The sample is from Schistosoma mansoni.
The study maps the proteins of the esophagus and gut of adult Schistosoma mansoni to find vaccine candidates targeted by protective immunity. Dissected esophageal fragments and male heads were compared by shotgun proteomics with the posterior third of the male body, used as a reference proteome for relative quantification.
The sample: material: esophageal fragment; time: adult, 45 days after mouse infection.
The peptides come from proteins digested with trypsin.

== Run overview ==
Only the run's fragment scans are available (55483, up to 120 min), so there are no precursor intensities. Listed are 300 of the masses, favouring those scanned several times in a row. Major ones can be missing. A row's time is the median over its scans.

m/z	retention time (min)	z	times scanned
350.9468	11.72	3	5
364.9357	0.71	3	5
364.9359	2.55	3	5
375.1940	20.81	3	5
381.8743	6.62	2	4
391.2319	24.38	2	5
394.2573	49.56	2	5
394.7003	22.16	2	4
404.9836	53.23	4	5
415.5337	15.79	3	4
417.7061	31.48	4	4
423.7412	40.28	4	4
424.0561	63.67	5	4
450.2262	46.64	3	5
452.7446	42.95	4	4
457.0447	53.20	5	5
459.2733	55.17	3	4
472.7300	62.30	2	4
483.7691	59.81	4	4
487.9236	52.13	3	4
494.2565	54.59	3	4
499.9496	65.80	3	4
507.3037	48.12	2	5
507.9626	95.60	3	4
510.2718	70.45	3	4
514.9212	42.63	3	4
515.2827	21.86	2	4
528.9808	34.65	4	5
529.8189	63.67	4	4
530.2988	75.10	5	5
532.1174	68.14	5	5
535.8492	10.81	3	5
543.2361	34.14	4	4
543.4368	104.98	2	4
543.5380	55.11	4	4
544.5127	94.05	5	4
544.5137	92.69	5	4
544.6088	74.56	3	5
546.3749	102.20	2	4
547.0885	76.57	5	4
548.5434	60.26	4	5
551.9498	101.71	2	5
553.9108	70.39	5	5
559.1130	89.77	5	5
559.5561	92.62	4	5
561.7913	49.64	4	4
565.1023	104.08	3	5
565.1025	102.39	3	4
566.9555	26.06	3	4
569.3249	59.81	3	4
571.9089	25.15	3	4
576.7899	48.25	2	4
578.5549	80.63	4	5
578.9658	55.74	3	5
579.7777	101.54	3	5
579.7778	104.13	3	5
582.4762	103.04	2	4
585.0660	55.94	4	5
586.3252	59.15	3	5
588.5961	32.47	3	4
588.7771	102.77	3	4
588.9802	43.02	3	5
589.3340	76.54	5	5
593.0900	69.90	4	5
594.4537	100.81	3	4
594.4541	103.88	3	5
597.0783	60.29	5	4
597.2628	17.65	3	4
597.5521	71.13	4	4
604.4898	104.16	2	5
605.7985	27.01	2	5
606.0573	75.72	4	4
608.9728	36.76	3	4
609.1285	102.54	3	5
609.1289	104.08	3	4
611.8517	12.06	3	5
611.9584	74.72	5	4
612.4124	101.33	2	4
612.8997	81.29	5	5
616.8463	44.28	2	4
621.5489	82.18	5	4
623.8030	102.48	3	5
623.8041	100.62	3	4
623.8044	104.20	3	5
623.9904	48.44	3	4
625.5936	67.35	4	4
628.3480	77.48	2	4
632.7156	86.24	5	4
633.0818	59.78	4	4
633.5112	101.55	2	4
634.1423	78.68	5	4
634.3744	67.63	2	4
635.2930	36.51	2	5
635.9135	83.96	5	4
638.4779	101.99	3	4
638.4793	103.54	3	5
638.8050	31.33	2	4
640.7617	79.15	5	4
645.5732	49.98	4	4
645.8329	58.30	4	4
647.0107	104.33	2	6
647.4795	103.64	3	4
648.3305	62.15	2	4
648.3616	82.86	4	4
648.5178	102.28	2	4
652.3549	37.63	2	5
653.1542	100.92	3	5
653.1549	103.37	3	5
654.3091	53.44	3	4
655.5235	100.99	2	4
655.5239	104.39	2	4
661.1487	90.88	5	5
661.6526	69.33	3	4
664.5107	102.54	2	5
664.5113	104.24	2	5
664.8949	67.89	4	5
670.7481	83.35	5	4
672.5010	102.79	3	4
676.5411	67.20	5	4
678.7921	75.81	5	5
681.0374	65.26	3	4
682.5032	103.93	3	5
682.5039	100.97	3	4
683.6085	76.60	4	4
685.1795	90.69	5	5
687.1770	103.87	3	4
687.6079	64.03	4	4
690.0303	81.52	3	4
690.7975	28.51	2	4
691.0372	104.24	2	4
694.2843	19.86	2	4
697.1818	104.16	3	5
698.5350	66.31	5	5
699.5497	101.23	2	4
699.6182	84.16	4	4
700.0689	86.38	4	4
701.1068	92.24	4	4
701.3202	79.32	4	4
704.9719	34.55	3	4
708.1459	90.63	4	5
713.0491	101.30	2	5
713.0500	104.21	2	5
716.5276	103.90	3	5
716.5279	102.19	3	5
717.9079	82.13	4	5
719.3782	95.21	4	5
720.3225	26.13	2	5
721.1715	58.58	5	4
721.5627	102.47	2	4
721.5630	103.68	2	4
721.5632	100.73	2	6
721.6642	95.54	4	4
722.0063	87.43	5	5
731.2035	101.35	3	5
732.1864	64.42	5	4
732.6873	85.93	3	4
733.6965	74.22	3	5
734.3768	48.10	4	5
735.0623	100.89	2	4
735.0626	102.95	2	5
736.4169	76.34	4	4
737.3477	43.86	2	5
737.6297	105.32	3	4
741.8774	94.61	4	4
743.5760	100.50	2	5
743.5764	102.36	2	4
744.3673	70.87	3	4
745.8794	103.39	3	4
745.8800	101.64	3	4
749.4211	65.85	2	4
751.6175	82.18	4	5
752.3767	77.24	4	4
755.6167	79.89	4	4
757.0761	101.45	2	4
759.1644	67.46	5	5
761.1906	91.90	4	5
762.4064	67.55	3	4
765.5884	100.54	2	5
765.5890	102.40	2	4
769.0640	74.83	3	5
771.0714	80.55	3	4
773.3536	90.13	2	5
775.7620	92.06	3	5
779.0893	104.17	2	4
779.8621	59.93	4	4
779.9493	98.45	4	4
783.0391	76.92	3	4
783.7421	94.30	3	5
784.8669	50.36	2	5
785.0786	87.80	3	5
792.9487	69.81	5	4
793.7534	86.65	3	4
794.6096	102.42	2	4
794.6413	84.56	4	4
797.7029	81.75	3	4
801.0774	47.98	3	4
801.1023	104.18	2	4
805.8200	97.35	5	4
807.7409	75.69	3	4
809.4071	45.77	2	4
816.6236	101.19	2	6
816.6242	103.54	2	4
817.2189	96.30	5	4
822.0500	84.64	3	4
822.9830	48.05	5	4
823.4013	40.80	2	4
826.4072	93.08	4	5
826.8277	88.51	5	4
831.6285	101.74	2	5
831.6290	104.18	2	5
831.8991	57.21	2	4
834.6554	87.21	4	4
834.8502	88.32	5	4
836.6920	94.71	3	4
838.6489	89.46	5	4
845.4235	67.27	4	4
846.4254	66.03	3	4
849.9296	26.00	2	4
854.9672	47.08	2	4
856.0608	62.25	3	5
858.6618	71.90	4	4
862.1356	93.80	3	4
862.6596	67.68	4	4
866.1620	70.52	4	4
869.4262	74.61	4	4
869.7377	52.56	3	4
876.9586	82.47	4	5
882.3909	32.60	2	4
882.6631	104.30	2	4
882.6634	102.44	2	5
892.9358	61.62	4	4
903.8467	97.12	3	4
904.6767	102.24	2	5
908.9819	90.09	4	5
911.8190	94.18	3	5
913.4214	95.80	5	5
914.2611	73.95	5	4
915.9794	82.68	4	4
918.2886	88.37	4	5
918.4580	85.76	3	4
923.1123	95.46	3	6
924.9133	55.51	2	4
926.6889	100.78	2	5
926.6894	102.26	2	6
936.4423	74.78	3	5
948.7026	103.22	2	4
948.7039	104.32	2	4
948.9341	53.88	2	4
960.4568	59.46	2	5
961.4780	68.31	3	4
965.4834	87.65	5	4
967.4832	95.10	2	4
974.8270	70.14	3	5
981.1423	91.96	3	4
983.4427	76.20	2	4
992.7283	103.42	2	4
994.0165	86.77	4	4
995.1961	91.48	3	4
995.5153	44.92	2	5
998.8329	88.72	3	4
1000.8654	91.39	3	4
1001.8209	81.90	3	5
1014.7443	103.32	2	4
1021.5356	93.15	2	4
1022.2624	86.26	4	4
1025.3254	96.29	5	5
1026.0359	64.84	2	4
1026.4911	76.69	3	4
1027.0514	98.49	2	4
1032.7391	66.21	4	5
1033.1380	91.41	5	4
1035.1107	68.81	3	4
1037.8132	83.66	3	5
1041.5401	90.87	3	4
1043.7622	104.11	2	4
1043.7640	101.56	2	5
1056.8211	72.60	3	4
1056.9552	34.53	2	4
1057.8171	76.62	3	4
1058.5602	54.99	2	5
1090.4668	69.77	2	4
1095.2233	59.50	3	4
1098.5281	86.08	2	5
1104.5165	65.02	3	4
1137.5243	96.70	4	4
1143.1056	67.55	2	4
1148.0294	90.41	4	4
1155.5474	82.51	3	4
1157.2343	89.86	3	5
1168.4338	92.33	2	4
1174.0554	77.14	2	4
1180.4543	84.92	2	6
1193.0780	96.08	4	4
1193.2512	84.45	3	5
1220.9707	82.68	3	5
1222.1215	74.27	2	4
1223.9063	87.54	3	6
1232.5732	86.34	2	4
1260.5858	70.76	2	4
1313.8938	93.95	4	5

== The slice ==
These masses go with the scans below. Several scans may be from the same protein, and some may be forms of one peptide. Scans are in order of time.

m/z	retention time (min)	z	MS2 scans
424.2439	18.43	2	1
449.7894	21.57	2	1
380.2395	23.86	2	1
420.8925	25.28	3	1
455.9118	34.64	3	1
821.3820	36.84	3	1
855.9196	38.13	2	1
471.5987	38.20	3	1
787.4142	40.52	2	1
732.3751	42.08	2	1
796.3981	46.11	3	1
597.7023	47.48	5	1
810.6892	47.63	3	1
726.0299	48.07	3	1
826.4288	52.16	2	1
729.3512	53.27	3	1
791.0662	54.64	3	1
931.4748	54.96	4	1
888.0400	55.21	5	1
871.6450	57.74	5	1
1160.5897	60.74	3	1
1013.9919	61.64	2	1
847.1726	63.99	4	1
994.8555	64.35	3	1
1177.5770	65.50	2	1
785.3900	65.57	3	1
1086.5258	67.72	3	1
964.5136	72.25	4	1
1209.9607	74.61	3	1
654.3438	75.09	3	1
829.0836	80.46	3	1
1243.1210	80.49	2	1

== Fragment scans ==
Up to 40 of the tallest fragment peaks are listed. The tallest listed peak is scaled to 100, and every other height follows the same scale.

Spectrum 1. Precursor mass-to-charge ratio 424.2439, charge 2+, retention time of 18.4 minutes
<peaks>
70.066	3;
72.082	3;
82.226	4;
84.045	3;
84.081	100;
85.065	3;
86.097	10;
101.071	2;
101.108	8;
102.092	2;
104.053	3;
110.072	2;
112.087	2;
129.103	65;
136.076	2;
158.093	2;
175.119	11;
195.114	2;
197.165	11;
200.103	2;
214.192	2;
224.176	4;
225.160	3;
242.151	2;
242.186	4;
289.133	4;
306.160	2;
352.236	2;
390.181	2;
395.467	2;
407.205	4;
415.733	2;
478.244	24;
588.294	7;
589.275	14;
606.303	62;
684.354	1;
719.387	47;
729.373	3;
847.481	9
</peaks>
Fragment matches: 175.12 (y1), 306.16 (y2), 407.21 (y3), 478.24 (y4), 606.30 (y5), 719.39 (y6), 242.19 (b2), 158.09 (y1-NH3), 289.13 (y2-NH3), 390.18 (y3-NH3), 588.29 (y5-H2O), 589.28 (y5-NH3), 224.18 (b2-H2O), 225.16 (b2-NH3), 352.24 (b3-H2O), 101.11 (a1), 214.19 (a2), 415.73 (prec-NH3^2), 847.48 (prec), 200.10 (int(QA)), 242.15 (int(LQ)), 84.05 (imm Q-NH3), 84.08 (imm K-NH3), 86.10 (imm L/I), 101.07 (imm Q), 104.05 (imm M), 112.09 (imm R-NH3)
Best candidate: KLQATMR
Confidence: very high

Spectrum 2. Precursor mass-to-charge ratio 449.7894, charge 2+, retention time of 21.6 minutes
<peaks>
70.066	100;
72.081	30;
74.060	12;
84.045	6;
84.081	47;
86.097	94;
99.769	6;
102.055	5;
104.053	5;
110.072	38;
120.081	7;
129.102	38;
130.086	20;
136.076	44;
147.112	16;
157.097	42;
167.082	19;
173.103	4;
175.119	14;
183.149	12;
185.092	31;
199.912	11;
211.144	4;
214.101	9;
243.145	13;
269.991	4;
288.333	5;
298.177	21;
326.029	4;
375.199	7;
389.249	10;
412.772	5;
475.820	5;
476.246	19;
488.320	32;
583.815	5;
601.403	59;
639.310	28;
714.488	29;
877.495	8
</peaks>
Fragment matches: 147.11 (y1), 389.25 (y3), 488.32 (y4), 601.40 (y5), 714.49 (y6), 185.09 (b2), 298.18 (b3), 129.10 (y1-H2O), 130.09 (y1-NH3), 167.08 (b2-H2O), 157.10 (a2), 183.15 (int(PL-CO)), 211.14 (int(PL)), 243.15 (int(NK)), 70.07 (imm P), 72.08 (imm V), 84.08 (imm K-NH3), 86.10 (imm L/I)
Best candidate: SPLLVNKK
Confidence: very high

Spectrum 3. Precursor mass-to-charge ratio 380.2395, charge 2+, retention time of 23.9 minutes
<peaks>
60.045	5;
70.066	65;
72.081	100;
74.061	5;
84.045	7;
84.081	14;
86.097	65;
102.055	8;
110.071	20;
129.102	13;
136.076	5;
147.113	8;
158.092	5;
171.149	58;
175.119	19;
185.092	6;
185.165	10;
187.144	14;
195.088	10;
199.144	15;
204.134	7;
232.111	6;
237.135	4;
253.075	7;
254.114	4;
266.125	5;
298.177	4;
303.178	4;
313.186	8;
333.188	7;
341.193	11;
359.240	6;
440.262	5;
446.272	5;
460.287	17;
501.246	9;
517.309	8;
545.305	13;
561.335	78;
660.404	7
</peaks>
Fragment matches: 175.12 (y1), 359.24 (y3), 460.29 (y4), 561.34 (y5), 660.40 (y6), 199.14 (b2), 158.09 (y1-NH3), 171.15 (a2), 72.08 (imm V), 74.06 (imm T), 86.10 (imm L/I)
Best candidate: VVTTIAR
Confidence: very high

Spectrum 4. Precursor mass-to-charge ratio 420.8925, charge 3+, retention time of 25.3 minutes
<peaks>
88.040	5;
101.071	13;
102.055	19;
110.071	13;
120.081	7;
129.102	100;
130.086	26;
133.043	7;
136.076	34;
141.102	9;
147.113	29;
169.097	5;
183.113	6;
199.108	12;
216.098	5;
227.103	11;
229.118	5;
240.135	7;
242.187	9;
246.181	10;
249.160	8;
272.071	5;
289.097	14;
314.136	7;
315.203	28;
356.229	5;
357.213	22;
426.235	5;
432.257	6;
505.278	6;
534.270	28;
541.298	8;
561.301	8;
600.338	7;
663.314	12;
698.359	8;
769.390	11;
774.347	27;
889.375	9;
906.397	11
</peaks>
Fragment matches: 147.11 (y1), 246.18 (y2), 534.27 (y4), 663.31 (y5), 906.40 (y7), 242.19 (b2), 129.10 (y1-H2O), 130.09 (y1-NH3), 356.23 (y3-H2O), 357.21 (y3-NH3), 774.35 (y6-NH3), 889.38 (y7-NH3), 88.04 (imm D), 101.07 (imm Q), 102.06 (imm E), 133.04 (imm C(cam))
Best candidate: IKIDQEC(cam)QVK
Confidence: very high

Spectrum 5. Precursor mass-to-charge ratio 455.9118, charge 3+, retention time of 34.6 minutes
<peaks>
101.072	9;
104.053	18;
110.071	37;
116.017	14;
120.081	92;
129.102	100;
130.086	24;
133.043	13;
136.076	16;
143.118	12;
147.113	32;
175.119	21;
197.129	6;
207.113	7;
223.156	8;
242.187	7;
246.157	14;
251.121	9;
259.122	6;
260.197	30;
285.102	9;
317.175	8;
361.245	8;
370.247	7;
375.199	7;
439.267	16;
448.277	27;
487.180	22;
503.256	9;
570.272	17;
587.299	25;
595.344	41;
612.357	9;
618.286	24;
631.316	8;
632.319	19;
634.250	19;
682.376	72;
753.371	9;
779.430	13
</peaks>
Fragment matches: 147.11 (y1), 260.20 (y2), 361.25 (y3), 448.28 (y4), 595.34 (y5), 682.38 (y6), 779.43 (y7), 242.19 (b2), 370.25 (b3), 587.30 (b5), 129.10 (y1-H2O), 130.09 (y1-NH3), 570.27 (b5-NH3), 753.37 (b7-H2O), 101.07 (imm Q), 120.08 (imm F), 133.04 (imm C(cam))
Best candidate: KLQC(cam)GPSFSTLK
Confidence: very high

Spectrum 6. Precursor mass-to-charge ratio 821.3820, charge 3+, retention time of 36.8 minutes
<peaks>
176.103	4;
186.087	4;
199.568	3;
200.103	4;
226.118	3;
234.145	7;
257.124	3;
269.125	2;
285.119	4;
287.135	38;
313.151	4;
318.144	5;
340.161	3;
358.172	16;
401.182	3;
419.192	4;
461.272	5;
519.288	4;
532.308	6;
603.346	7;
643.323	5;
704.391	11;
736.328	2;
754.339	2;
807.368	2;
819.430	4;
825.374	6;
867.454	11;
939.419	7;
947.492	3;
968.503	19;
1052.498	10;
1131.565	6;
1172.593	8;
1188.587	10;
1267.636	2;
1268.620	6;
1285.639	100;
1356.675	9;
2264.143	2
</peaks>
Fragment matches: 519.29 (y5), 819.43 (y8), 947.49 (y9), 1172.59 (y11)
Best candidate: HPQMIDSSGSYSPQQNSVSVSAR
Confidence: low

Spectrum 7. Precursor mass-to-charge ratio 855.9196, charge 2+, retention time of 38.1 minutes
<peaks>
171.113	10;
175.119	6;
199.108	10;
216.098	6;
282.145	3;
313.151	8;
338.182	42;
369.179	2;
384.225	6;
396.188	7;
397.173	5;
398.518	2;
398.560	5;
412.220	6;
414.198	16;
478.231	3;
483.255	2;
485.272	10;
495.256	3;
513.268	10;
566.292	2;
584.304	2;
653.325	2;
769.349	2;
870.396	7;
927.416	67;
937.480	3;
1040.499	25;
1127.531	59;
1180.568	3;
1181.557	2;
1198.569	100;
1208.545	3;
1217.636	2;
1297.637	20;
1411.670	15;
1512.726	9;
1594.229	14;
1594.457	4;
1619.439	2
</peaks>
Fragment matches: 175.12 (y1), 338.18 (y2), 769.35 (y6), 870.40 (y7), 927.42 (y8), 1040.50 (y9), 1127.53 (y10), 1198.57 (y11), 1297.64 (y12), 1411.67 (y13), 1512.73 (y14), 199.11 (b2), 414.20 (b4), 513.27 (b5), 584.30 (b6), 1180.57 (y11-H2O), 282.15 (b3-H2O), 396.19 (b4-H2O), 397.17 (b4-NH3), 495.26 (b5-H2O), 566.29 (b6-H2O), 653.33 (b7-H2O), 171.11 (a2), 485.27 (a5), 216.10 (int(TN)), 313.15 (int(PTN)), 412.22 (int(PTNV)), 483.26 (int(PTNVA))
Best candidate: TPTNVASIGTQTSDYR
Confidence: very high

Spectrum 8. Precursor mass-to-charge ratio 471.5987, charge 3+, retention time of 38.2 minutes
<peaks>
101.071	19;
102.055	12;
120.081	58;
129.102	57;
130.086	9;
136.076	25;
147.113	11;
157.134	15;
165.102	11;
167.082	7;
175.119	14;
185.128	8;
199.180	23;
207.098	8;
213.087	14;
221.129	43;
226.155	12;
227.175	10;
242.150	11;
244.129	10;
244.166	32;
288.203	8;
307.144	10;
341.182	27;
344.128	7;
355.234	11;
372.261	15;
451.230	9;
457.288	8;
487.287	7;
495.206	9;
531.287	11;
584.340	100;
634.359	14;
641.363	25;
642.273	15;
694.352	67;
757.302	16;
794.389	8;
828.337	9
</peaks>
Fragment matches: 147.11 (y1), 244.17 (y2), 372.26 (y3), 487.29 (y4), 584.34 (y5), 227.18 (b2), 355.23 (b3), 129.10 (y1-H2O), 130.09 (y1-NH3), 226.16 (y2-H2O), 199.18 (a2), 341.18 (int(PDK)), 101.07 (imm Q), 102.06 (imm E)
Best candidate: ILQMETIPDKPK
Confidence: very high

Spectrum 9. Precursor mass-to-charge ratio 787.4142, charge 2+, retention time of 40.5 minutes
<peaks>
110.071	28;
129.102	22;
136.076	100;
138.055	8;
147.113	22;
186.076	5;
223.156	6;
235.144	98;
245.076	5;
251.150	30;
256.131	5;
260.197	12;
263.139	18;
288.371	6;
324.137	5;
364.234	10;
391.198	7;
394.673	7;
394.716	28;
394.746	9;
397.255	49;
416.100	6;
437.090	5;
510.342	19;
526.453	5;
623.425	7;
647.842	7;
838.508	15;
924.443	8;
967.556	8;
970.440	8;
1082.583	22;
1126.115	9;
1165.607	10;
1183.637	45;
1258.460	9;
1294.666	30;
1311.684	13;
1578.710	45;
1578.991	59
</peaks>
Fragment matches: 147.11 (y1), 260.20 (y2), 397.26 (y3), 510.34 (y4), 623.43 (y5), 838.51 (y7), 967.56 (y8), 1082.58 (y9), 1183.64 (y10), 1311.68 (y11), 263.14 (b2), 391.20 (b3), 129.10 (y1-H2O), 1294.67 (y11-NH3), 647.84 (y11-NH3^2), 235.14 (a2), 223.16 (int(IH-CO)), 245.08 (int(DE)), 251.15 (int(IH)), 364.23 (int(LIH)), 110.07 (imm H), 136.08 (imm Y)
Best candidate: YVQTDESQLIHIK
Confidence: very high

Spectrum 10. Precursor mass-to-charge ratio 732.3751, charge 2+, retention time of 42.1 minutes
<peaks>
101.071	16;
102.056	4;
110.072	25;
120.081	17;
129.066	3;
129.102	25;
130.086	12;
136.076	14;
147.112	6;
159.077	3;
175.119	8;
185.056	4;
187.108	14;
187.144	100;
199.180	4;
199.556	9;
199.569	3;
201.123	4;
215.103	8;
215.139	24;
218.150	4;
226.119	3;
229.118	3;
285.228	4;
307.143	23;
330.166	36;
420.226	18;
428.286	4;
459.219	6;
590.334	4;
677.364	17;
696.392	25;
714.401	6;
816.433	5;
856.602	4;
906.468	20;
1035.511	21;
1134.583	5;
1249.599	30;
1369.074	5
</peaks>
Fragment matches: 147.11 (y1), 307.14 (y2), 420.23 (y3), 590.33 (y5), 677.36 (y6), 906.47 (y8), 1035.51 (y9), 1134.58 (y10), 1249.60 (y11), 215.14 (b2), 330.17 (b3), 129.10 (y1-H2O), 130.09 (y1-NH3), 187.14 (a2), 187.11 (int(DV-CO)), 201.12 (int(ID-CO)), 215.10 (int(DV)), 229.12 (int(ID)), 101.07 (imm Q), 102.06 (imm E)
Best candidate: TIDVETQSGIIC(cam)K
Confidence: very high

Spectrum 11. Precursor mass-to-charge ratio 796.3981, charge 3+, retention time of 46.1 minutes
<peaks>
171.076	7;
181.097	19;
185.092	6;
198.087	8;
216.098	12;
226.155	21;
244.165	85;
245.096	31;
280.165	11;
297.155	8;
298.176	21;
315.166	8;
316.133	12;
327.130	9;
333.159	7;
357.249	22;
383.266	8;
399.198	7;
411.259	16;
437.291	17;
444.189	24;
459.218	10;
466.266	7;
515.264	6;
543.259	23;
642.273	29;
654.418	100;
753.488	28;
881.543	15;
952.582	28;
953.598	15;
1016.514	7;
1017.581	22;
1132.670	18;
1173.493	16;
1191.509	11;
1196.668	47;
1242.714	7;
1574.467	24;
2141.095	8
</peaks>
Fragment matches: 244.17 (y2), 357.25 (y3), 654.42 (y6), 753.49 (y7), 881.54 (y8), 952.58 (y9), 1196.67 (y11), 216.10 (b2), 315.17 (b3), 1191.51 (b11), 226.16 (y2-H2O), 1132.67 (y11-CH4SO), 198.09 (b2-H2O), 297.16 (b3-H2O), 642.27 (b6-NH3), 1173.49 (b11-H2O), 245.10 (int(PM(ox))), 280.17 (int(VPT-H2O)), 298.18 (int(VPT)), 316.13 (int(PM(ox)A)), 411.26 (int(PTVL)), 444.19 (int(PM(ox)AQ)), 543.26 (int(PM(ox)AQV))
Best candidate: QSVENTSTQTDPM(ox)AQVPTVLPK
Confidence: high

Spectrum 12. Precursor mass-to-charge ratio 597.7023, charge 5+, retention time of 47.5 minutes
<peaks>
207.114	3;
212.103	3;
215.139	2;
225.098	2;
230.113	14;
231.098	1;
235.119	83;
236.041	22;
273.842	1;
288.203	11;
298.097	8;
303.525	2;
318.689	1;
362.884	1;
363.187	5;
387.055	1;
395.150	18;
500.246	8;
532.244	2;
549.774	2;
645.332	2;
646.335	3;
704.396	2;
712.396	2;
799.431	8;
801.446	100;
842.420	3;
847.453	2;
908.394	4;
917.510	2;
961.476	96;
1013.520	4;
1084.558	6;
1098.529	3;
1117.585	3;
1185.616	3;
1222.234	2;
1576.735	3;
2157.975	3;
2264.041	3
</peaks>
Fragment matches: 363.19 (y3), 500.25 (y4), 712.40 (y6), 799.43 (y7), 1013.52 (y9), 1084.56 (y10), 1185.62 (y11), 230.11 (b2), 212.10 (b2-H2O)
Best candidate: TQSTQTILEERPMFHTADVSVIHSEK
Confidence: high

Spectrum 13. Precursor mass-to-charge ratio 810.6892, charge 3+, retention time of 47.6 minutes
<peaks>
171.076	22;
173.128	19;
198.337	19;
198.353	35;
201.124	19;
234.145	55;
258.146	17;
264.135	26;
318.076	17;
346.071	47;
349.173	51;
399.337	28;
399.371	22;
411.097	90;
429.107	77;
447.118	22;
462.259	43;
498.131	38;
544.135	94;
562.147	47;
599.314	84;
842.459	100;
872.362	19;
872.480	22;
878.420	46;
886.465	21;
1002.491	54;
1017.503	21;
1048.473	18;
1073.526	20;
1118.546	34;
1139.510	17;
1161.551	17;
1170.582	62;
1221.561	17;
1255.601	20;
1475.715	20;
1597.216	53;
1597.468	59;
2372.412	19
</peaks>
Fragment matches: 234.15 (y2), 349.17 (y3), 462.26 (y4), 599.31 (y5), 886.47 (y8), 1017.50 (y9), 1118.55 (y10), 1255.60 (y11), 878.42 (y16^2), 346.07 (b3), 447.12 (b4), 562.15 (b5), 429.11 (b4-H2O), 544.14 (b5-H2O), 318.08 (a3), 173.13 (int(TV-CO)), 201.12 (int(TV))
Best candidate: C(pyrocam)DSTDLGVQTDHTMSTVHLDSK
Confidence: moderate

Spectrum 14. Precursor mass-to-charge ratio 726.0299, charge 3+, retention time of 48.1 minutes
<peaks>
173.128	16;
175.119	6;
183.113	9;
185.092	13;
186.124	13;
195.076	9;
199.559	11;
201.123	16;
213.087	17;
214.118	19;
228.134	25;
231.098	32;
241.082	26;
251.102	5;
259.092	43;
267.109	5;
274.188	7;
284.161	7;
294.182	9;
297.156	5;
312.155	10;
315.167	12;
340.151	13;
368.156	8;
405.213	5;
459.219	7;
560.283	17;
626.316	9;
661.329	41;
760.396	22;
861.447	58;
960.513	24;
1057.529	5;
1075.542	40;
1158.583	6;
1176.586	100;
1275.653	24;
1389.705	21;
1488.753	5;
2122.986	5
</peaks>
Fragment matches: 294.18 (y2), 560.28 (y4), 661.33 (y5), 760.40 (y6), 861.45 (y7), 960.51 (y8), 1075.54 (y9), 1176.59 (y10), 1275.65 (y11), 1389.71 (y12), 1488.75 (y13), 259.09 (b2), 405.21 (y3-H2O), 1057.53 (y9-H2O), 1158.58 (y10-H2O), 241.08 (b2-H2O), 340.15 (b3-H2O), 231.10 (a2), 173.13 (int(TV-CO)), 183.11 (int(TV-H2O)), 186.12 (int(VN-CO)), 201.12 (int(TV)), 214.12 (int(VN)), 228.13 (int(VQ)), 267.11 (int(HE)), 297.16 (int(TVN-H2O)), 315.17 (int(TVN)), 368.16 (int(THE))
Best candidate: EEVQTTVNVTDVTVTHEFK
Confidence: very high

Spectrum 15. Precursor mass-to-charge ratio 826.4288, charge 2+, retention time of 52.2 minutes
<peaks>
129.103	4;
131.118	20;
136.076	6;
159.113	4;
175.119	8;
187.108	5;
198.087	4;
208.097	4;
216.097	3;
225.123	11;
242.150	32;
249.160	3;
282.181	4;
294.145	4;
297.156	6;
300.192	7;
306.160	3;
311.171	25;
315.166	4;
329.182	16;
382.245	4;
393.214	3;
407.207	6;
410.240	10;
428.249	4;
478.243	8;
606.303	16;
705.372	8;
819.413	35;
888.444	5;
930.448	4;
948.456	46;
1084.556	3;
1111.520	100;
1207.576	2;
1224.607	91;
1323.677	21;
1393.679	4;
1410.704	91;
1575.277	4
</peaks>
Fragment matches: 175.12 (y1), 306.16 (y2), 407.21 (y3), 478.24 (y4), 606.30 (y5), 705.37 (y6), 819.41 (y7), 948.46 (y8), 1111.52 (y9), 1224.61 (y10), 1323.68 (y11), 1410.70 (y12), 242.15 (b2), 329.18 (b3), 428.25 (b4), 1207.58 (y10-NH3), 1393.68 (y12-NH3), 225.12 (b2-NH3), 311.17 (b3-H2O), 410.24 (b4-H2O), 930.45 (b8-NH3), 159.11 (int(SV-CO)), 187.11 (int(SV)), 198.09 (int(QS-H2O)), 216.10 (int(QS)), 282.18 (int(SVL-H2O)), 297.16 (int(QSV-H2O)), 300.19 (int(SVL)), 315.17 (int(QSV)), 136.08 (imm Y)
Best candidate: LQSVLYENVQATMR
Confidence: very high

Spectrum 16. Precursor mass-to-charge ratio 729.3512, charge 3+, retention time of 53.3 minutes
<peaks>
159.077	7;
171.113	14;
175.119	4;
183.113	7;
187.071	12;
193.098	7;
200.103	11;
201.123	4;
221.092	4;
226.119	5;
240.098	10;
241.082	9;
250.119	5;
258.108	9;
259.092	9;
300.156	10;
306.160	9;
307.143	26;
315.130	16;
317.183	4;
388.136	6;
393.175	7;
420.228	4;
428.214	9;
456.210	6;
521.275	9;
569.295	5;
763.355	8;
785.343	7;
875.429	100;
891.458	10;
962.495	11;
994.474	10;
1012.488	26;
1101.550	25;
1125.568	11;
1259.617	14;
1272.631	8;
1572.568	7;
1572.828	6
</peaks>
Fragment matches: 307.14 (y2), 420.23 (y3), 521.28 (y4), 875.43 (y7), 1012.49 (y8), 1125.57 (y9), 1272.63 (y10), 171.11 (b2), 300.16 (b3), 428.21 (b4), 994.47 (y8-H2O), 159.08 (int(GE-CO)), 187.07 (int(GE)), 226.12 (int(PQ)), 240.10 (int(EQ-H2O)), 241.08 (int(EE-H2O)), 258.11 (int(EQ)), 259.09 (int(EE)), 315.13 (int(GEQ)), 388.14 (int(EEE)), 456.21 (int(PQET)), 569.30 (int(PQETI))
Best candidate: LGEQVEEEFIHPQETIC(cam)K
Confidence: very high

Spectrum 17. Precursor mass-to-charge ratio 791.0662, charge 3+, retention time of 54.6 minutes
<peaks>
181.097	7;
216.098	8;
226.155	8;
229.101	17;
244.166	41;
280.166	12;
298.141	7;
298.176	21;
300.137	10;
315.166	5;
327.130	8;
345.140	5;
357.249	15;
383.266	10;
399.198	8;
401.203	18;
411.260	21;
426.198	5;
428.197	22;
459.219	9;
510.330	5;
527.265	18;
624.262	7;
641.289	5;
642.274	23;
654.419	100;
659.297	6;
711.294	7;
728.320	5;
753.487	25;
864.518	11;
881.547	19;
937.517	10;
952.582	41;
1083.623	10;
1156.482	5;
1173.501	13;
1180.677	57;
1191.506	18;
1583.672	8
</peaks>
Compared with scan 11, the neutral mass is about 16.00 Da lighter. Recurring here: that scan's b3, b11, y2, y3, y6, y7, y8 and y9. Moved by the same mass: that scan's y11 to 1180.68.
Fragment matches: 244.17 (y2), 357.25 (y3), 654.42 (y6), 753.49 (y7), 881.55 (y8), 952.58 (y9), 1083.62 (y10), 1180.68 (y11), 216.10 (b2), 315.17 (b3), 659.30 (b6), 1191.51 (b11), 226.16 (y2-H2O), 864.52 (y8-NH3), 298.14 (b3-NH3), 426.20 (b4-H2O), 641.29 (b6-H2O), 642.27 (b6-NH3), 728.32 (b7-H2O), 1173.50 (b11-H2O), 229.10 (int(PM)), 280.17 (int(VPT-H2O)), 298.18 (int(VPT)), 300.14 (int(PMA)), 327.13 (int(ENT-H2O)), 345.14 (int(ENT)), 411.26 (int(PTVL)), 428.20 (int(PMAQ)), 527.27 (int(PMAQV))
Best candidate: QSVENTSTQTDPMAQVPTVLPK
Confidence: very high

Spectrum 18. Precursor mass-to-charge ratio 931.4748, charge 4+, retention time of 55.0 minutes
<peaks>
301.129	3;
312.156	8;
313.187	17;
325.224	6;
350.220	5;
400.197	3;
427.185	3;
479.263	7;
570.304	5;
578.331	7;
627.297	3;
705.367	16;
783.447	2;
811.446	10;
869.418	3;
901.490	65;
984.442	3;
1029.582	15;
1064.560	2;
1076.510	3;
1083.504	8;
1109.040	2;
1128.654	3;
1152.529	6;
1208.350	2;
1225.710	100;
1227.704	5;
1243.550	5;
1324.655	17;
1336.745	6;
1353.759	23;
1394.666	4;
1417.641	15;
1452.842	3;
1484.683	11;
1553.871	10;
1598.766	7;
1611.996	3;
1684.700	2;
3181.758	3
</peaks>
Fragment matches: 705.37 (y6), 901.49 (y8), 1029.58 (y9), 1128.65 (y10), 1225.71 (y11), 1353.76 (y12), 1452.84 (y13), 1553.87 (y14), 313.19 (b3), 811.45 (b7), 1324.66 (b12), 1484.68 (b13), 1336.75 (y12-NH3), 1076.51 (b19-H2O^2), 783.45 (a7), 301.13 (int(YH)), 325.22 (int(PVK)), 400.20 (int(VYH))
Best candidate: LQAVVYHPSDDVC(cam)LQTDEVTVQPVKPVPQAFSR
Confidence: high

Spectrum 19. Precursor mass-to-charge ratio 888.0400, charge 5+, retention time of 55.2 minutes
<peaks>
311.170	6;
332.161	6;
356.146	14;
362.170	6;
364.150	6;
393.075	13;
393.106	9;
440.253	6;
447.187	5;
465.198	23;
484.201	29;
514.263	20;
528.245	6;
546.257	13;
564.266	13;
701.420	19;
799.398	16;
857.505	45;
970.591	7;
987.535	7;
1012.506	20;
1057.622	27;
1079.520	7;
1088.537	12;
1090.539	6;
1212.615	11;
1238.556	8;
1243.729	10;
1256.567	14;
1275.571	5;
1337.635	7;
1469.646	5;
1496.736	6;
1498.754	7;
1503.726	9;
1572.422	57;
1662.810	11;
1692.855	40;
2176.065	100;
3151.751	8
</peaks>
Fragment matches: 514.26 (y4), 799.40 (y7), 1012.51 (y9), 1212.62 (y11), 1496.74 (y13), 1692.86 (y15), 2176.07 (y19), 1088.54 (y19^2), 465.20 (b4), 564.27 (b5), 332.16 (b3-H2O), 447.19 (b4-H2O), 546.26 (b5-H2O), 356.15 (int(PEE)), 362.17 (int(FDV)), 364.15 (int(TFD)), 440.25 (int(QTIP)), 484.20 (int(PEEQ))
Best candidate: TTFDVVTQSGTVHC(cam)AQSVQTIPEEQPVFHTVNVGLDHTEK
Confidence: low
Probable co-eluting peptide: SALSSSSVSLGVGPTSVLK (2+), giving 701.42 (y7), 857.51 (y9), 970.59 (y10), 1057.62 (y11), 1243.73 (y13)

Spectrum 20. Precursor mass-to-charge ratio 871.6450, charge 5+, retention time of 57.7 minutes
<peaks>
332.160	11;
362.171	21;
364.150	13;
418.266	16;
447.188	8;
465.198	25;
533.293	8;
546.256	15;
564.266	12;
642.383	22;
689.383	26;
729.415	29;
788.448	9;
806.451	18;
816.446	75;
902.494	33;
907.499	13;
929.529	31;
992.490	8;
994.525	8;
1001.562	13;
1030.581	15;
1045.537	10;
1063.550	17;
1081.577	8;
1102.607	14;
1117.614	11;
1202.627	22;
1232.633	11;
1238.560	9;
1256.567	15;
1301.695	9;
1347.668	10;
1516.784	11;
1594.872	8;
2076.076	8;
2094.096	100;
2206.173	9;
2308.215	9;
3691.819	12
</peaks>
Fragment matches: 418.27 (y4), 533.29 (y5), 689.38 (y7), 788.45 (y8), 902.49 (y9), 1001.56 (y10), 1102.61 (y11), 2094.10 (y19), 2308.22 (y21), 3691.82 (y34), 465.20 (b4), 564.27 (b5), 2076.08 (y19-H2O), 332.16 (b3-H2O), 447.19 (b4-H2O), 546.26 (b5-H2O), 362.17 (int(FDV)), 364.15 (int(TFD))
Best candidate: TTFDVVTQSGTVHC(cam)AQSVQTIPEERPVFHTVNVGVDLTGK
Confidence: high
Probable co-eluting peptide: SVLHQQLTSSWDDSTLSSPVEGLK (3+), giving 642.38 (y6), 729.42 (y7), 806.45 (b7), 816.45 (y8), 907.50 (b8), 929.53 (y9), 994.53 (b9), 1030.58 (y10), 1117.61 (y11), 1232.63 (y12), 1347.67 (y13)

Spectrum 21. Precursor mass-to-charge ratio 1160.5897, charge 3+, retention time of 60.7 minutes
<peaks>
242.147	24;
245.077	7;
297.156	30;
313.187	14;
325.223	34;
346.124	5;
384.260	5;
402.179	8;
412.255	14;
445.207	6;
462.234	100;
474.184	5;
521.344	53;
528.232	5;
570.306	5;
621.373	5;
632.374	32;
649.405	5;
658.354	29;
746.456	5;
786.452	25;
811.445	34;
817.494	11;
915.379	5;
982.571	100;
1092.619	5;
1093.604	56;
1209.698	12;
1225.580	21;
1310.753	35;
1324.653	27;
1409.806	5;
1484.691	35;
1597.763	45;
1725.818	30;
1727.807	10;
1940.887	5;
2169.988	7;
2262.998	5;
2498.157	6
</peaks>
Against scan 18, the neutral mass is about 243.12 Da lighter. Shared peaks include scan 18's b3, b7, b12 and b13. Shifted by that mass: that scan's y6 to 462.23 (y4 here), y8 to 658.35 (y6 here), y9 to 786.45 (y7 here), y11 to 982.57 (y9 here), y13 to 1209.70 (y11 here).
Fragment matches: 462.23 (y4), 658.35 (y6), 786.45 (y7), 982.57 (y9), 1209.70 (y11), 1310.75 (y12), 1409.81 (y13), 242.15 (b2), 313.19 (b3), 412.26 (b4), 811.45 (b7), 1225.58 (b11), 1324.65 (b12), 1484.69 (b13), 1597.76 (b14), 1725.82 (b15), 2169.99 (b19), 2498.16 (b22), 445.21 (y4-NH3), 1093.60 (y10-NH3), 384.26 (a4), 245.08 (int(DE)), 297.16 (int(PQA)), 325.22 (int(PVK)), 346.12 (int(TDE)), 402.18 (int(C(cam)LQ)), 474.18 (int(QTDE)), 521.34 (int(PVKPV))
Best candidate: LQAVVYHPSDDVC(cam)LQTDEVTVQPVKPVPQAF
Confidence: very high

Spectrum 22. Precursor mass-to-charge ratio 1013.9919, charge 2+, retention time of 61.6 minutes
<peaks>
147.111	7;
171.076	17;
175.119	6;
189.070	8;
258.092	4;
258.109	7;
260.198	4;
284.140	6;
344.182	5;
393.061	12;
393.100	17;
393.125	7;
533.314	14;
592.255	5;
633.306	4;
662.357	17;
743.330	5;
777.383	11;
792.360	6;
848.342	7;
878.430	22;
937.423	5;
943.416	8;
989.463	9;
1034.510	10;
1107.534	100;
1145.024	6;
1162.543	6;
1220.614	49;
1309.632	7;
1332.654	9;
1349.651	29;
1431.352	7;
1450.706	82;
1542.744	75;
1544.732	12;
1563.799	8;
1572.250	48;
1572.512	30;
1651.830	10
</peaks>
Fragment matches: 147.11 (y1), 260.20 (y2), 533.31 (y4), 662.36 (y5), 777.38 (y6), 878.43 (y7), 1107.53 (y9), 1220.61 (y10), 1349.65 (y11), 1450.71 (y12), 1563.80 (y13), 189.07 (b2), 989.46 (y8-NH3), 1332.65 (y11-NH3), 258.09 (b3-H2O), 344.18 (int(LTE))
Best candidate: GMSTSLTEITQTDEC(cam)LLK
Confidence: very high

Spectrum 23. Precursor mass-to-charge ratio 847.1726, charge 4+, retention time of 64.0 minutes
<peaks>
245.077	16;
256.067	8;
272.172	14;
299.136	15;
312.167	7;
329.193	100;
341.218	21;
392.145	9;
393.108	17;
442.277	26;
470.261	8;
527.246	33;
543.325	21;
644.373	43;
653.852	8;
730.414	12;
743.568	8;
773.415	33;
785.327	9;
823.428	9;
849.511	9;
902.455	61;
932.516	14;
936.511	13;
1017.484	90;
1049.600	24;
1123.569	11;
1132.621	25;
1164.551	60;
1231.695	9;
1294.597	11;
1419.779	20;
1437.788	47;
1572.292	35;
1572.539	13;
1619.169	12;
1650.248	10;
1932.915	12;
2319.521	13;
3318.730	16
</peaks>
Fragment matches: 272.17 (y2), 329.19 (y3), 442.28 (y4), 543.33 (y5), 644.37 (y6), 773.42 (y7), 902.46 (y8), 1017.48 (y9), 1164.55 (y10), 823.43 (b7), 936.51 (b8), 1049.60 (b9), 1437.79 (b13), 312.17 (y3-NH3), 653.85 (b12-H2O^2), 1419.78 (b13-H2O), 245.08 (int(DE)), 299.14 (int(PSN)), 392.15 (int(EFD)), 527.25 (int(PSNLD))
Best candidate: KIVEHTDLLTSSLPSNLDEEFDEETTIGPR
Confidence: high

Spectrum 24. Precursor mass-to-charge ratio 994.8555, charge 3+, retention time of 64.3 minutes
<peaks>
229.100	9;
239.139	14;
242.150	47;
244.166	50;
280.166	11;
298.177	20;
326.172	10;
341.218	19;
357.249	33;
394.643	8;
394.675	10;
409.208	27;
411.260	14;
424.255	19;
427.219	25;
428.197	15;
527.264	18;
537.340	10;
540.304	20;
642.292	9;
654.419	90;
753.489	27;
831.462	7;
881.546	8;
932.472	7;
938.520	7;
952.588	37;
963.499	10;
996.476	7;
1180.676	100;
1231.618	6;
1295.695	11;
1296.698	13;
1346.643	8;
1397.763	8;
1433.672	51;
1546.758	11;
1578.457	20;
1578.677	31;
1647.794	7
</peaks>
Compared with scan 17, the neutral mass is about 611.37 Da heavier. Shared peaks include that scan's y2, y3, y6, y7, y8, y9 and y11.
Fragment matches: 244.17 (y2), 357.25 (y3), 654.42 (y6), 753.49 (y7), 881.55 (y8), 952.59 (y9), 1180.68 (y11), 1295.70 (y12), 242.15 (b2), 341.22 (b3), 424.26 (b4-H2O), 537.34 (b5-H2O), 229.10 (int(PM)), 280.17 (int(VPT-H2O)), 298.18 (int(VPT)), 411.26 (int(PTVL)), 428.20 (int(PMAQ)), 527.26 (int(PMAQV)), 1296.70 (y12 isotope)
Best candidate: LQVTIGQSVENTSTQTDPMAQVPTVLPK
Confidence: high

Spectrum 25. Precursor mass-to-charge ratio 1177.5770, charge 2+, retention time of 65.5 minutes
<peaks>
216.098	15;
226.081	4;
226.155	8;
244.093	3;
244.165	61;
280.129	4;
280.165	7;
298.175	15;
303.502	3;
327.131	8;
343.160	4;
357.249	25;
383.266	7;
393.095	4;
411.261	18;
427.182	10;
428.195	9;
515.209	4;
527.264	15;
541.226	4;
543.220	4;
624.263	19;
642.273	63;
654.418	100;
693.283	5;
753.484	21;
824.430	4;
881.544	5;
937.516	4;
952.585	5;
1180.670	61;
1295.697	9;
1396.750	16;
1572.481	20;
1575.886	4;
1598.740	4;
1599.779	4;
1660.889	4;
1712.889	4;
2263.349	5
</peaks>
Compared with scan 17, this peptide measures about 17.04 Da lighter. The peaks in common include scan 17's y2, y3, y6, y7, y8, y9 and y11. Shifted by that mass: scan 17's b6 to 642.27.
Fragment matches: 244.17 (y2), 357.25 (y3), 654.42 (y6), 753.48 (y7), 881.54 (y8), 952.59 (y9), 1180.67 (y11), 1295.70 (y12), 1396.75 (y13), 1712.89 (y16), 427.18 (b4), 541.23 (b5), 642.27 (b6), 226.16 (y2-H2O), 280.13 (b3-H2O), 624.26 (b6-H2O), 216.10 (int(NT)), 226.08 (int(EN-H2O)), 244.09 (int(EN)), 280.17 (int(VPT-H2O)), 298.18 (int(VPT)), 343.16 (int(VEN)), 411.26 (int(PTVL)), 428.20 (int(PMAQ)), 527.26 (int(PMAQV))
Best candidate: (pyro)-QSVENTSTQTDPMAQVPTVLPK
Confidence: very high

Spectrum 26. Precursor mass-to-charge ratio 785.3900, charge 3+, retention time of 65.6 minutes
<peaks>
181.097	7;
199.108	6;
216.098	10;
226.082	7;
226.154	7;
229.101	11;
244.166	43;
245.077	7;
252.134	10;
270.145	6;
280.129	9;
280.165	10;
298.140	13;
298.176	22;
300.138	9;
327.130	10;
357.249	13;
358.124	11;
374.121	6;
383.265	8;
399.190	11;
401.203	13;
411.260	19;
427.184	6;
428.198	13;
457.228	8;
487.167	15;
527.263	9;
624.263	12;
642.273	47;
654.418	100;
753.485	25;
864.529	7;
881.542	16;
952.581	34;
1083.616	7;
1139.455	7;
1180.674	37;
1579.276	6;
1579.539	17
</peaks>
Same neutral mass as scan 25, at another charge and at about the same time. The peaks in common include that scan's b6, y2, y3, y6, y7, y8, y9 and y11.
Fragment matches: 244.17 (y2), 357.25 (y3), 654.42 (y6), 753.49 (y7), 881.54 (y8), 952.58 (y9), 1083.62 (y10), 1180.67 (y11), 298.14 (b3), 427.18 (b4), 642.27 (b6), 226.15 (y2-H2O), 280.13 (b3-H2O), 624.26 (b6-H2O), 270.15 (a3), 399.19 (a4), 181.10 (int(PT-H2O)), 199.11 (int(PT)), 216.10 (int(NT)), 229.10 (int(PM)), 280.17 (int(VPT-H2O)), 298.18 (int(VPT)), 300.14 (int(PMA)), 411.26 (int(PTVL)), 428.20 (int(PMAQ)), 527.26 (int(PMAQV))
Best candidate: (pyro)-QSVENTSTQTDPMAQVPTVLPK
Confidence: very high

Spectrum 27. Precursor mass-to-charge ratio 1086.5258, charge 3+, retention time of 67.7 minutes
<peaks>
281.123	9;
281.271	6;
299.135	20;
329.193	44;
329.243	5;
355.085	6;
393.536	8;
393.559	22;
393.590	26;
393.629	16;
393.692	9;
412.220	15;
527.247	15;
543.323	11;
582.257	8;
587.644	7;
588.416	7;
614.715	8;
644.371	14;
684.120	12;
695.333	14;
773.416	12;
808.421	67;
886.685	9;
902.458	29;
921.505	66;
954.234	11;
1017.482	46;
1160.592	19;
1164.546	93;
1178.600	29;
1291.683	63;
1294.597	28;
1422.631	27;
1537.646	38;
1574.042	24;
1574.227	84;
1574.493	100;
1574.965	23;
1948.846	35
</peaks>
Relative to scan 23, this peptide measures about 128.11 Da lighter. Shared peaks include that scan's y3, y5, y6, y7, y8, y9 and y10. Shifted by that mass: that scan's b7 to 695.33 (b6 here), b8 to 808.42 (b7 here), b9 to 921.51 (b8 here).
Fragment matches: 329.19 (y3), 543.32 (y5), 644.37 (y6), 773.42 (y7), 902.46 (y8), 1017.48 (y9), 1164.55 (y10), 1422.63 (y12), 1537.65 (y13), 1948.85 (y17), 695.33 (b6), 808.42 (b7), 921.51 (b8), 1178.60 (b11-H2O), 1291.68 (b12-H2O), 281.12 (int(PSN-H2O)), 299.14 (int(PSN)), 412.22 (int(LPSN)), 527.25 (int(PSNLD))
Best candidate: IVEHTDLLTSSLPSNLDEEFDEETTIGPR
Confidence: high

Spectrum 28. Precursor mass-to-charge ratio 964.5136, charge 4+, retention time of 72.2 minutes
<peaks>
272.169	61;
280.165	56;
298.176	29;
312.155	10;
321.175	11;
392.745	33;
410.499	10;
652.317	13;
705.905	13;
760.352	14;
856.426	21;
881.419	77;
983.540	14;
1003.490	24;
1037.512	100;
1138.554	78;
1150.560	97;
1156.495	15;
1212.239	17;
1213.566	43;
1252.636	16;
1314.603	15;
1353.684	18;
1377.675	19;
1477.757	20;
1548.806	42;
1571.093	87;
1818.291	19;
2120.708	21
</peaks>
Fragment matches: 321.18 (y3), 652.32 (y6), 881.42 (y8), 1037.51 (y10), 1138.55 (y11), 1548.81 (y15), 1252.64 (y34^3), 280.17 (int(PVT-H2O)), 298.18 (int(PVT)), 312.16 (int(PDV))
Best candidate: VKTPYQYLKPDVVSWGVQFAPVTLTGVTQTTESSK
Confidence: low

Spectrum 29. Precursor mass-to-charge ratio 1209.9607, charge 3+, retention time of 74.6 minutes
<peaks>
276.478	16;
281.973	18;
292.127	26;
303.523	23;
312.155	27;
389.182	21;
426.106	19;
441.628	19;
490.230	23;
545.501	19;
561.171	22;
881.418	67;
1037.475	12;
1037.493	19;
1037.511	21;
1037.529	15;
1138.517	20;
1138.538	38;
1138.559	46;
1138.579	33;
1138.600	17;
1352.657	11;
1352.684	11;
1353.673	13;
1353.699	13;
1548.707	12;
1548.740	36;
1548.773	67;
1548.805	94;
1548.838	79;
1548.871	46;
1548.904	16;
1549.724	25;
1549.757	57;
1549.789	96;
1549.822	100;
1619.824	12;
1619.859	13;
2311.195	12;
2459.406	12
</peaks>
Fragment matches: 881.42 (y8), 1037.51 (y10), 1138.56 (y11), 1352.68 (y13), 1548.81 (y15), 1619.86 (y16), 490.23 (b4), 1138.60 (b20^2), 312.16 (int(PDV)), 389.18 (int(PYQ))
Best candidate: TPYQYLKPDVVSWGVQFAPVTLTGVTQTTESSK
Confidence: low

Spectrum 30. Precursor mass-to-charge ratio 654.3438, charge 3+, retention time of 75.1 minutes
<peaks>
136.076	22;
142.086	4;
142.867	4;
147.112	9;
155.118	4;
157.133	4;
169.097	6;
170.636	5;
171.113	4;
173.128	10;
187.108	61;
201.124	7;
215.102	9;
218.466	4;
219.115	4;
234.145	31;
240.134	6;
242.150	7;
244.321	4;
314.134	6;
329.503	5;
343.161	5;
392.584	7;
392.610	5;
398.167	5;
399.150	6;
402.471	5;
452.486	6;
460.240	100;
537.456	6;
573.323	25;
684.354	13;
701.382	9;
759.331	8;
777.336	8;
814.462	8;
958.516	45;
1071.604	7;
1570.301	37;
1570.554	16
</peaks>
Fragment matches: 147.11 (y1), 234.15 (y2), 460.24 (y4), 573.32 (y5), 701.38 (y6), 814.46 (y7), 958.52 (y9), 1071.60 (y10), 215.10 (b2), 343.16 (b3), 777.34 (b7), 684.35 (y6-NH3), 759.33 (b7-H2O), 187.11 (a2), 171.11 (int(LG)), 173.13 (int(SI-CO)), 201.12 (int(SI)), 242.15 (int(IQ)), 314.13 (int(PES))
Best candidate: DVQTDAFLLGSIQLPESK
Confidence: very high

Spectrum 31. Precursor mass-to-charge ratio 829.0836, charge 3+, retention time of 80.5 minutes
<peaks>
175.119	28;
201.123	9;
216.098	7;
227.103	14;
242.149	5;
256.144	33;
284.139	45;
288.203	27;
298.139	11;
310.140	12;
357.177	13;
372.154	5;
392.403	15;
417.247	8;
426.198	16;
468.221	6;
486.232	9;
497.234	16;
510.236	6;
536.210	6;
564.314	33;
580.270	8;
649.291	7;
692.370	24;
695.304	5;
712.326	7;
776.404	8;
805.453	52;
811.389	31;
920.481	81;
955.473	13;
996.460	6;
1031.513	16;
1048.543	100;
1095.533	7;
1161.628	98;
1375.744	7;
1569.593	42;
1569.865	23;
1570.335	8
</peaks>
Fragment matches: 175.12 (y1), 288.20 (y2), 417.25 (y3), 564.31 (y4), 692.37 (y5), 805.45 (y6), 920.48 (y7), 1048.54 (y8), 1161.63 (y9), 1031.51 (y8-NH3), 310.14 (b3-H2O), 216.10 (int(TN)), 227.10 (int(PE)), 242.15 (int(LQ)), 256.14 (int(PW-CO)), 284.14 (int(PW)), 298.14 (int(PEA)), 357.18 (int(LQD)), 426.20 (int(PEAQ)), 497.23 (int(PEAQA)), 510.24 (int(PWPE))
Best candidate: ETPWPEAQATNVLQDIQFEIR
Confidence: high

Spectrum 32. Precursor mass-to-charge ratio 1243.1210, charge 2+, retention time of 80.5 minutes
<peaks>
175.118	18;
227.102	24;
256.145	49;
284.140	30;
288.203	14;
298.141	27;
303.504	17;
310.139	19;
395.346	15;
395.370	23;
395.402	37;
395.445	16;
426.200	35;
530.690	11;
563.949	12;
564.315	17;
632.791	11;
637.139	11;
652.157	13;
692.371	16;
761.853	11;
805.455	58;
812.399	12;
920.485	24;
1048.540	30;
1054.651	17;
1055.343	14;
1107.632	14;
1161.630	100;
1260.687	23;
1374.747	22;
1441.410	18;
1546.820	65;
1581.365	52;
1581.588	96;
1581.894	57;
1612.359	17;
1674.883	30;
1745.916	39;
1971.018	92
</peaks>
Same neutral mass as scan 31, in a different charge state and at about the same time. The peaks in common include that scan's y1, y2, y4, y5, y6, y7, y8 and y9.
Fragment matches: 175.12 (y1), 288.20 (y2), 564.32 (y4), 692.37 (y5), 805.46 (y6), 920.49 (y7), 1048.54 (y8), 1161.63 (y9), 1260.69 (y10), 1374.75 (y11), 1546.82 (y13), 1674.88 (y14), 1745.92 (y15), 310.14 (b3-H2O), 298.14 (int(PEA)), 426.20 (int(PEAQ))
Best candidate: ETPWPEAQATNVLQDIQFEIR
Confidence: very high

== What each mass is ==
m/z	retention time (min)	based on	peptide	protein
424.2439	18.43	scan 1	KLQATMR	Protein CASC3 (A0A5K4F2I5)
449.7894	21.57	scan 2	SPLLVNKK	Protein CASC3 (A0A5K4F2I5)
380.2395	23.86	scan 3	VVTTIAR	Protein CASC3 (A0A5K4F2I5)
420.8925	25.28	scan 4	IKIDQEC(cam)QVK	Protein CASC3 (A0A5K4F2I5)
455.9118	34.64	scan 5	KLQC(cam)GPSFSTLK	Protein CASC3 (A0A5K4F2I5)
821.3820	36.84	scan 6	HPQMIDSSGSYSPQQNSVSVSAR (uncertain)	Protein CASC3 (A0A5K4F2I5), if the peptide is right
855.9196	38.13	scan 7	TPTNVASIGTQTSDYR	Protein CASC3 (A0A5K4F2I5)
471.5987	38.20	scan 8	ILQMETIPDKPK	Protein CASC3 (A0A5K4F2I5)
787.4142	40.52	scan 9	YVQTDESQLIHIK	Protein CASC3 (A0A5K4F2I5)
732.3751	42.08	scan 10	TIDVETQSGIIC(cam)K	Protein CASC3 (A0A5K4F2I5)
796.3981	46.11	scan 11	QSVENTSTQTDPM(ox)AQVPTVLPK	Protein CASC3 (A0A5K4F2I5)
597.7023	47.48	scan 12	TQSTQTILEERPMFHTADVSVIHSEK	Protein CASC3 (A0A5K4F2I5)
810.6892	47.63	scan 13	C(pyrocam)DSTDLGVQTDHTMSTVHLDSK (uncertain)	Protein CASC3 (A0A5K4F2I5), if the peptide is right
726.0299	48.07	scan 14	EEVQTTVNVTDVTVTHEFK	Protein CASC3 (A0A5K4F2I5)
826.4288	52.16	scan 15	LQSVLYENVQATMR	Protein CASC3 (A0A5K4F2I5)
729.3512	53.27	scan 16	LGEQVEEEFIHPQETIC(cam)K	Protein CASC3 (A0A5K4F2I5)
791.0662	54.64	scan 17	QSVENTSTQTDPMAQVPTVLPK	Protein CASC3 (A0A5K4F2I5)
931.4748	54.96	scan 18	LQAVVYHPSDDVC(cam)LQTDEVTVQPVKPVPQAFSR	Protein CASC3 (A0A5K4F2I5)
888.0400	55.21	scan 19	TTFDVVTQSGTVHC(cam)AQSVQTIPEEQPVFHTVNVGLDHTEK (uncertain)	Protein CASC3 (A0A5K4F2I5), if the peptide is right
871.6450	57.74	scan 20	TTFDVVTQSGTVHC(cam)AQSVQTIPEERPVFHTVNVGVDLTGK	Protein CASC3 (A0A5K4F2I5)
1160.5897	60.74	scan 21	LQAVVYHPSDDVC(cam)LQTDEVTVQPVKPVPQAF	Protein CASC3 (A0A5K4F2I5)
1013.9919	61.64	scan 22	GMSTSLTEITQTDEC(cam)LLK	Protein CASC3 (A0A5K4F2I5)
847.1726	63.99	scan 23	KIVEHTDLLTSSLPSNLDEEFDEETTIGPR	Protein CASC3 (A0A5K4F2I5)
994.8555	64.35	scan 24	LQVTIGQSVENTSTQTDPMAQVPTVLPK	Protein CASC3 (A0A5K4F2I5)
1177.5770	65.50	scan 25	(pyro)-QSVENTSTQTDPMAQVPTVLPK	Protein CASC3 (A0A5K4F2I5)
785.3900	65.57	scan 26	(pyro)-QSVENTSTQTDPMAQVPTVLPK	Protein CASC3 (A0A5K4F2I5)
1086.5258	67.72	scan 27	IVEHTDLLTSSLPSNLDEEFDEETTIGPR	Protein CASC3 (A0A5K4F2I5)
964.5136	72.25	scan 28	VKTPYQYLKPDVVSWGVQFAPVTLTGVTQTTESSK (uncertain)	Protein CASC3 (A0A5K4F2I5), if the peptide is right
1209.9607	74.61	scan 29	TPYQYLKPDVVSWGVQFAPVTLTGVTQTTESSK (uncertain)	Protein CASC3 (A0A5K4F2I5), if the peptide is right
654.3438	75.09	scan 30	DVQTDAFLLGSIQLPESK	Protein CASC3 (A0A5K4F2I5)
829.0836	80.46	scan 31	ETPWPEAQATNVLQDIQFEIR	Protein CASC3 (A0A5K4F2I5)
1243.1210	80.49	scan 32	ETPWPEAQATNVLQDIQFEIR	Protein CASC3 (A0A5K4F2I5)

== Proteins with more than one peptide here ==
- Scans 1, 2, 3, 4, 5, 7, 8, 9, 10, 11, 12, 14, 15, 16, 17, 18, 20, 21, 22, 23, 24, 25, 26, 27, 30, 31 and 32: 23 peptides of Protein CASC3 (A0A5K4F2I5). These scans cover residues 15-104, 174-180, 761-773, 820-832, 856-874, 959-991, 1024-1049, 2045-2060, 2099-2108, 2117-2128, 2196-2231, 2277-2288, 2312-2329, 2387-2407, 2511-2517 and 2532-2561 of its 3112 residues. Scans 6, 13, 19, 28 and 29 may belong here too.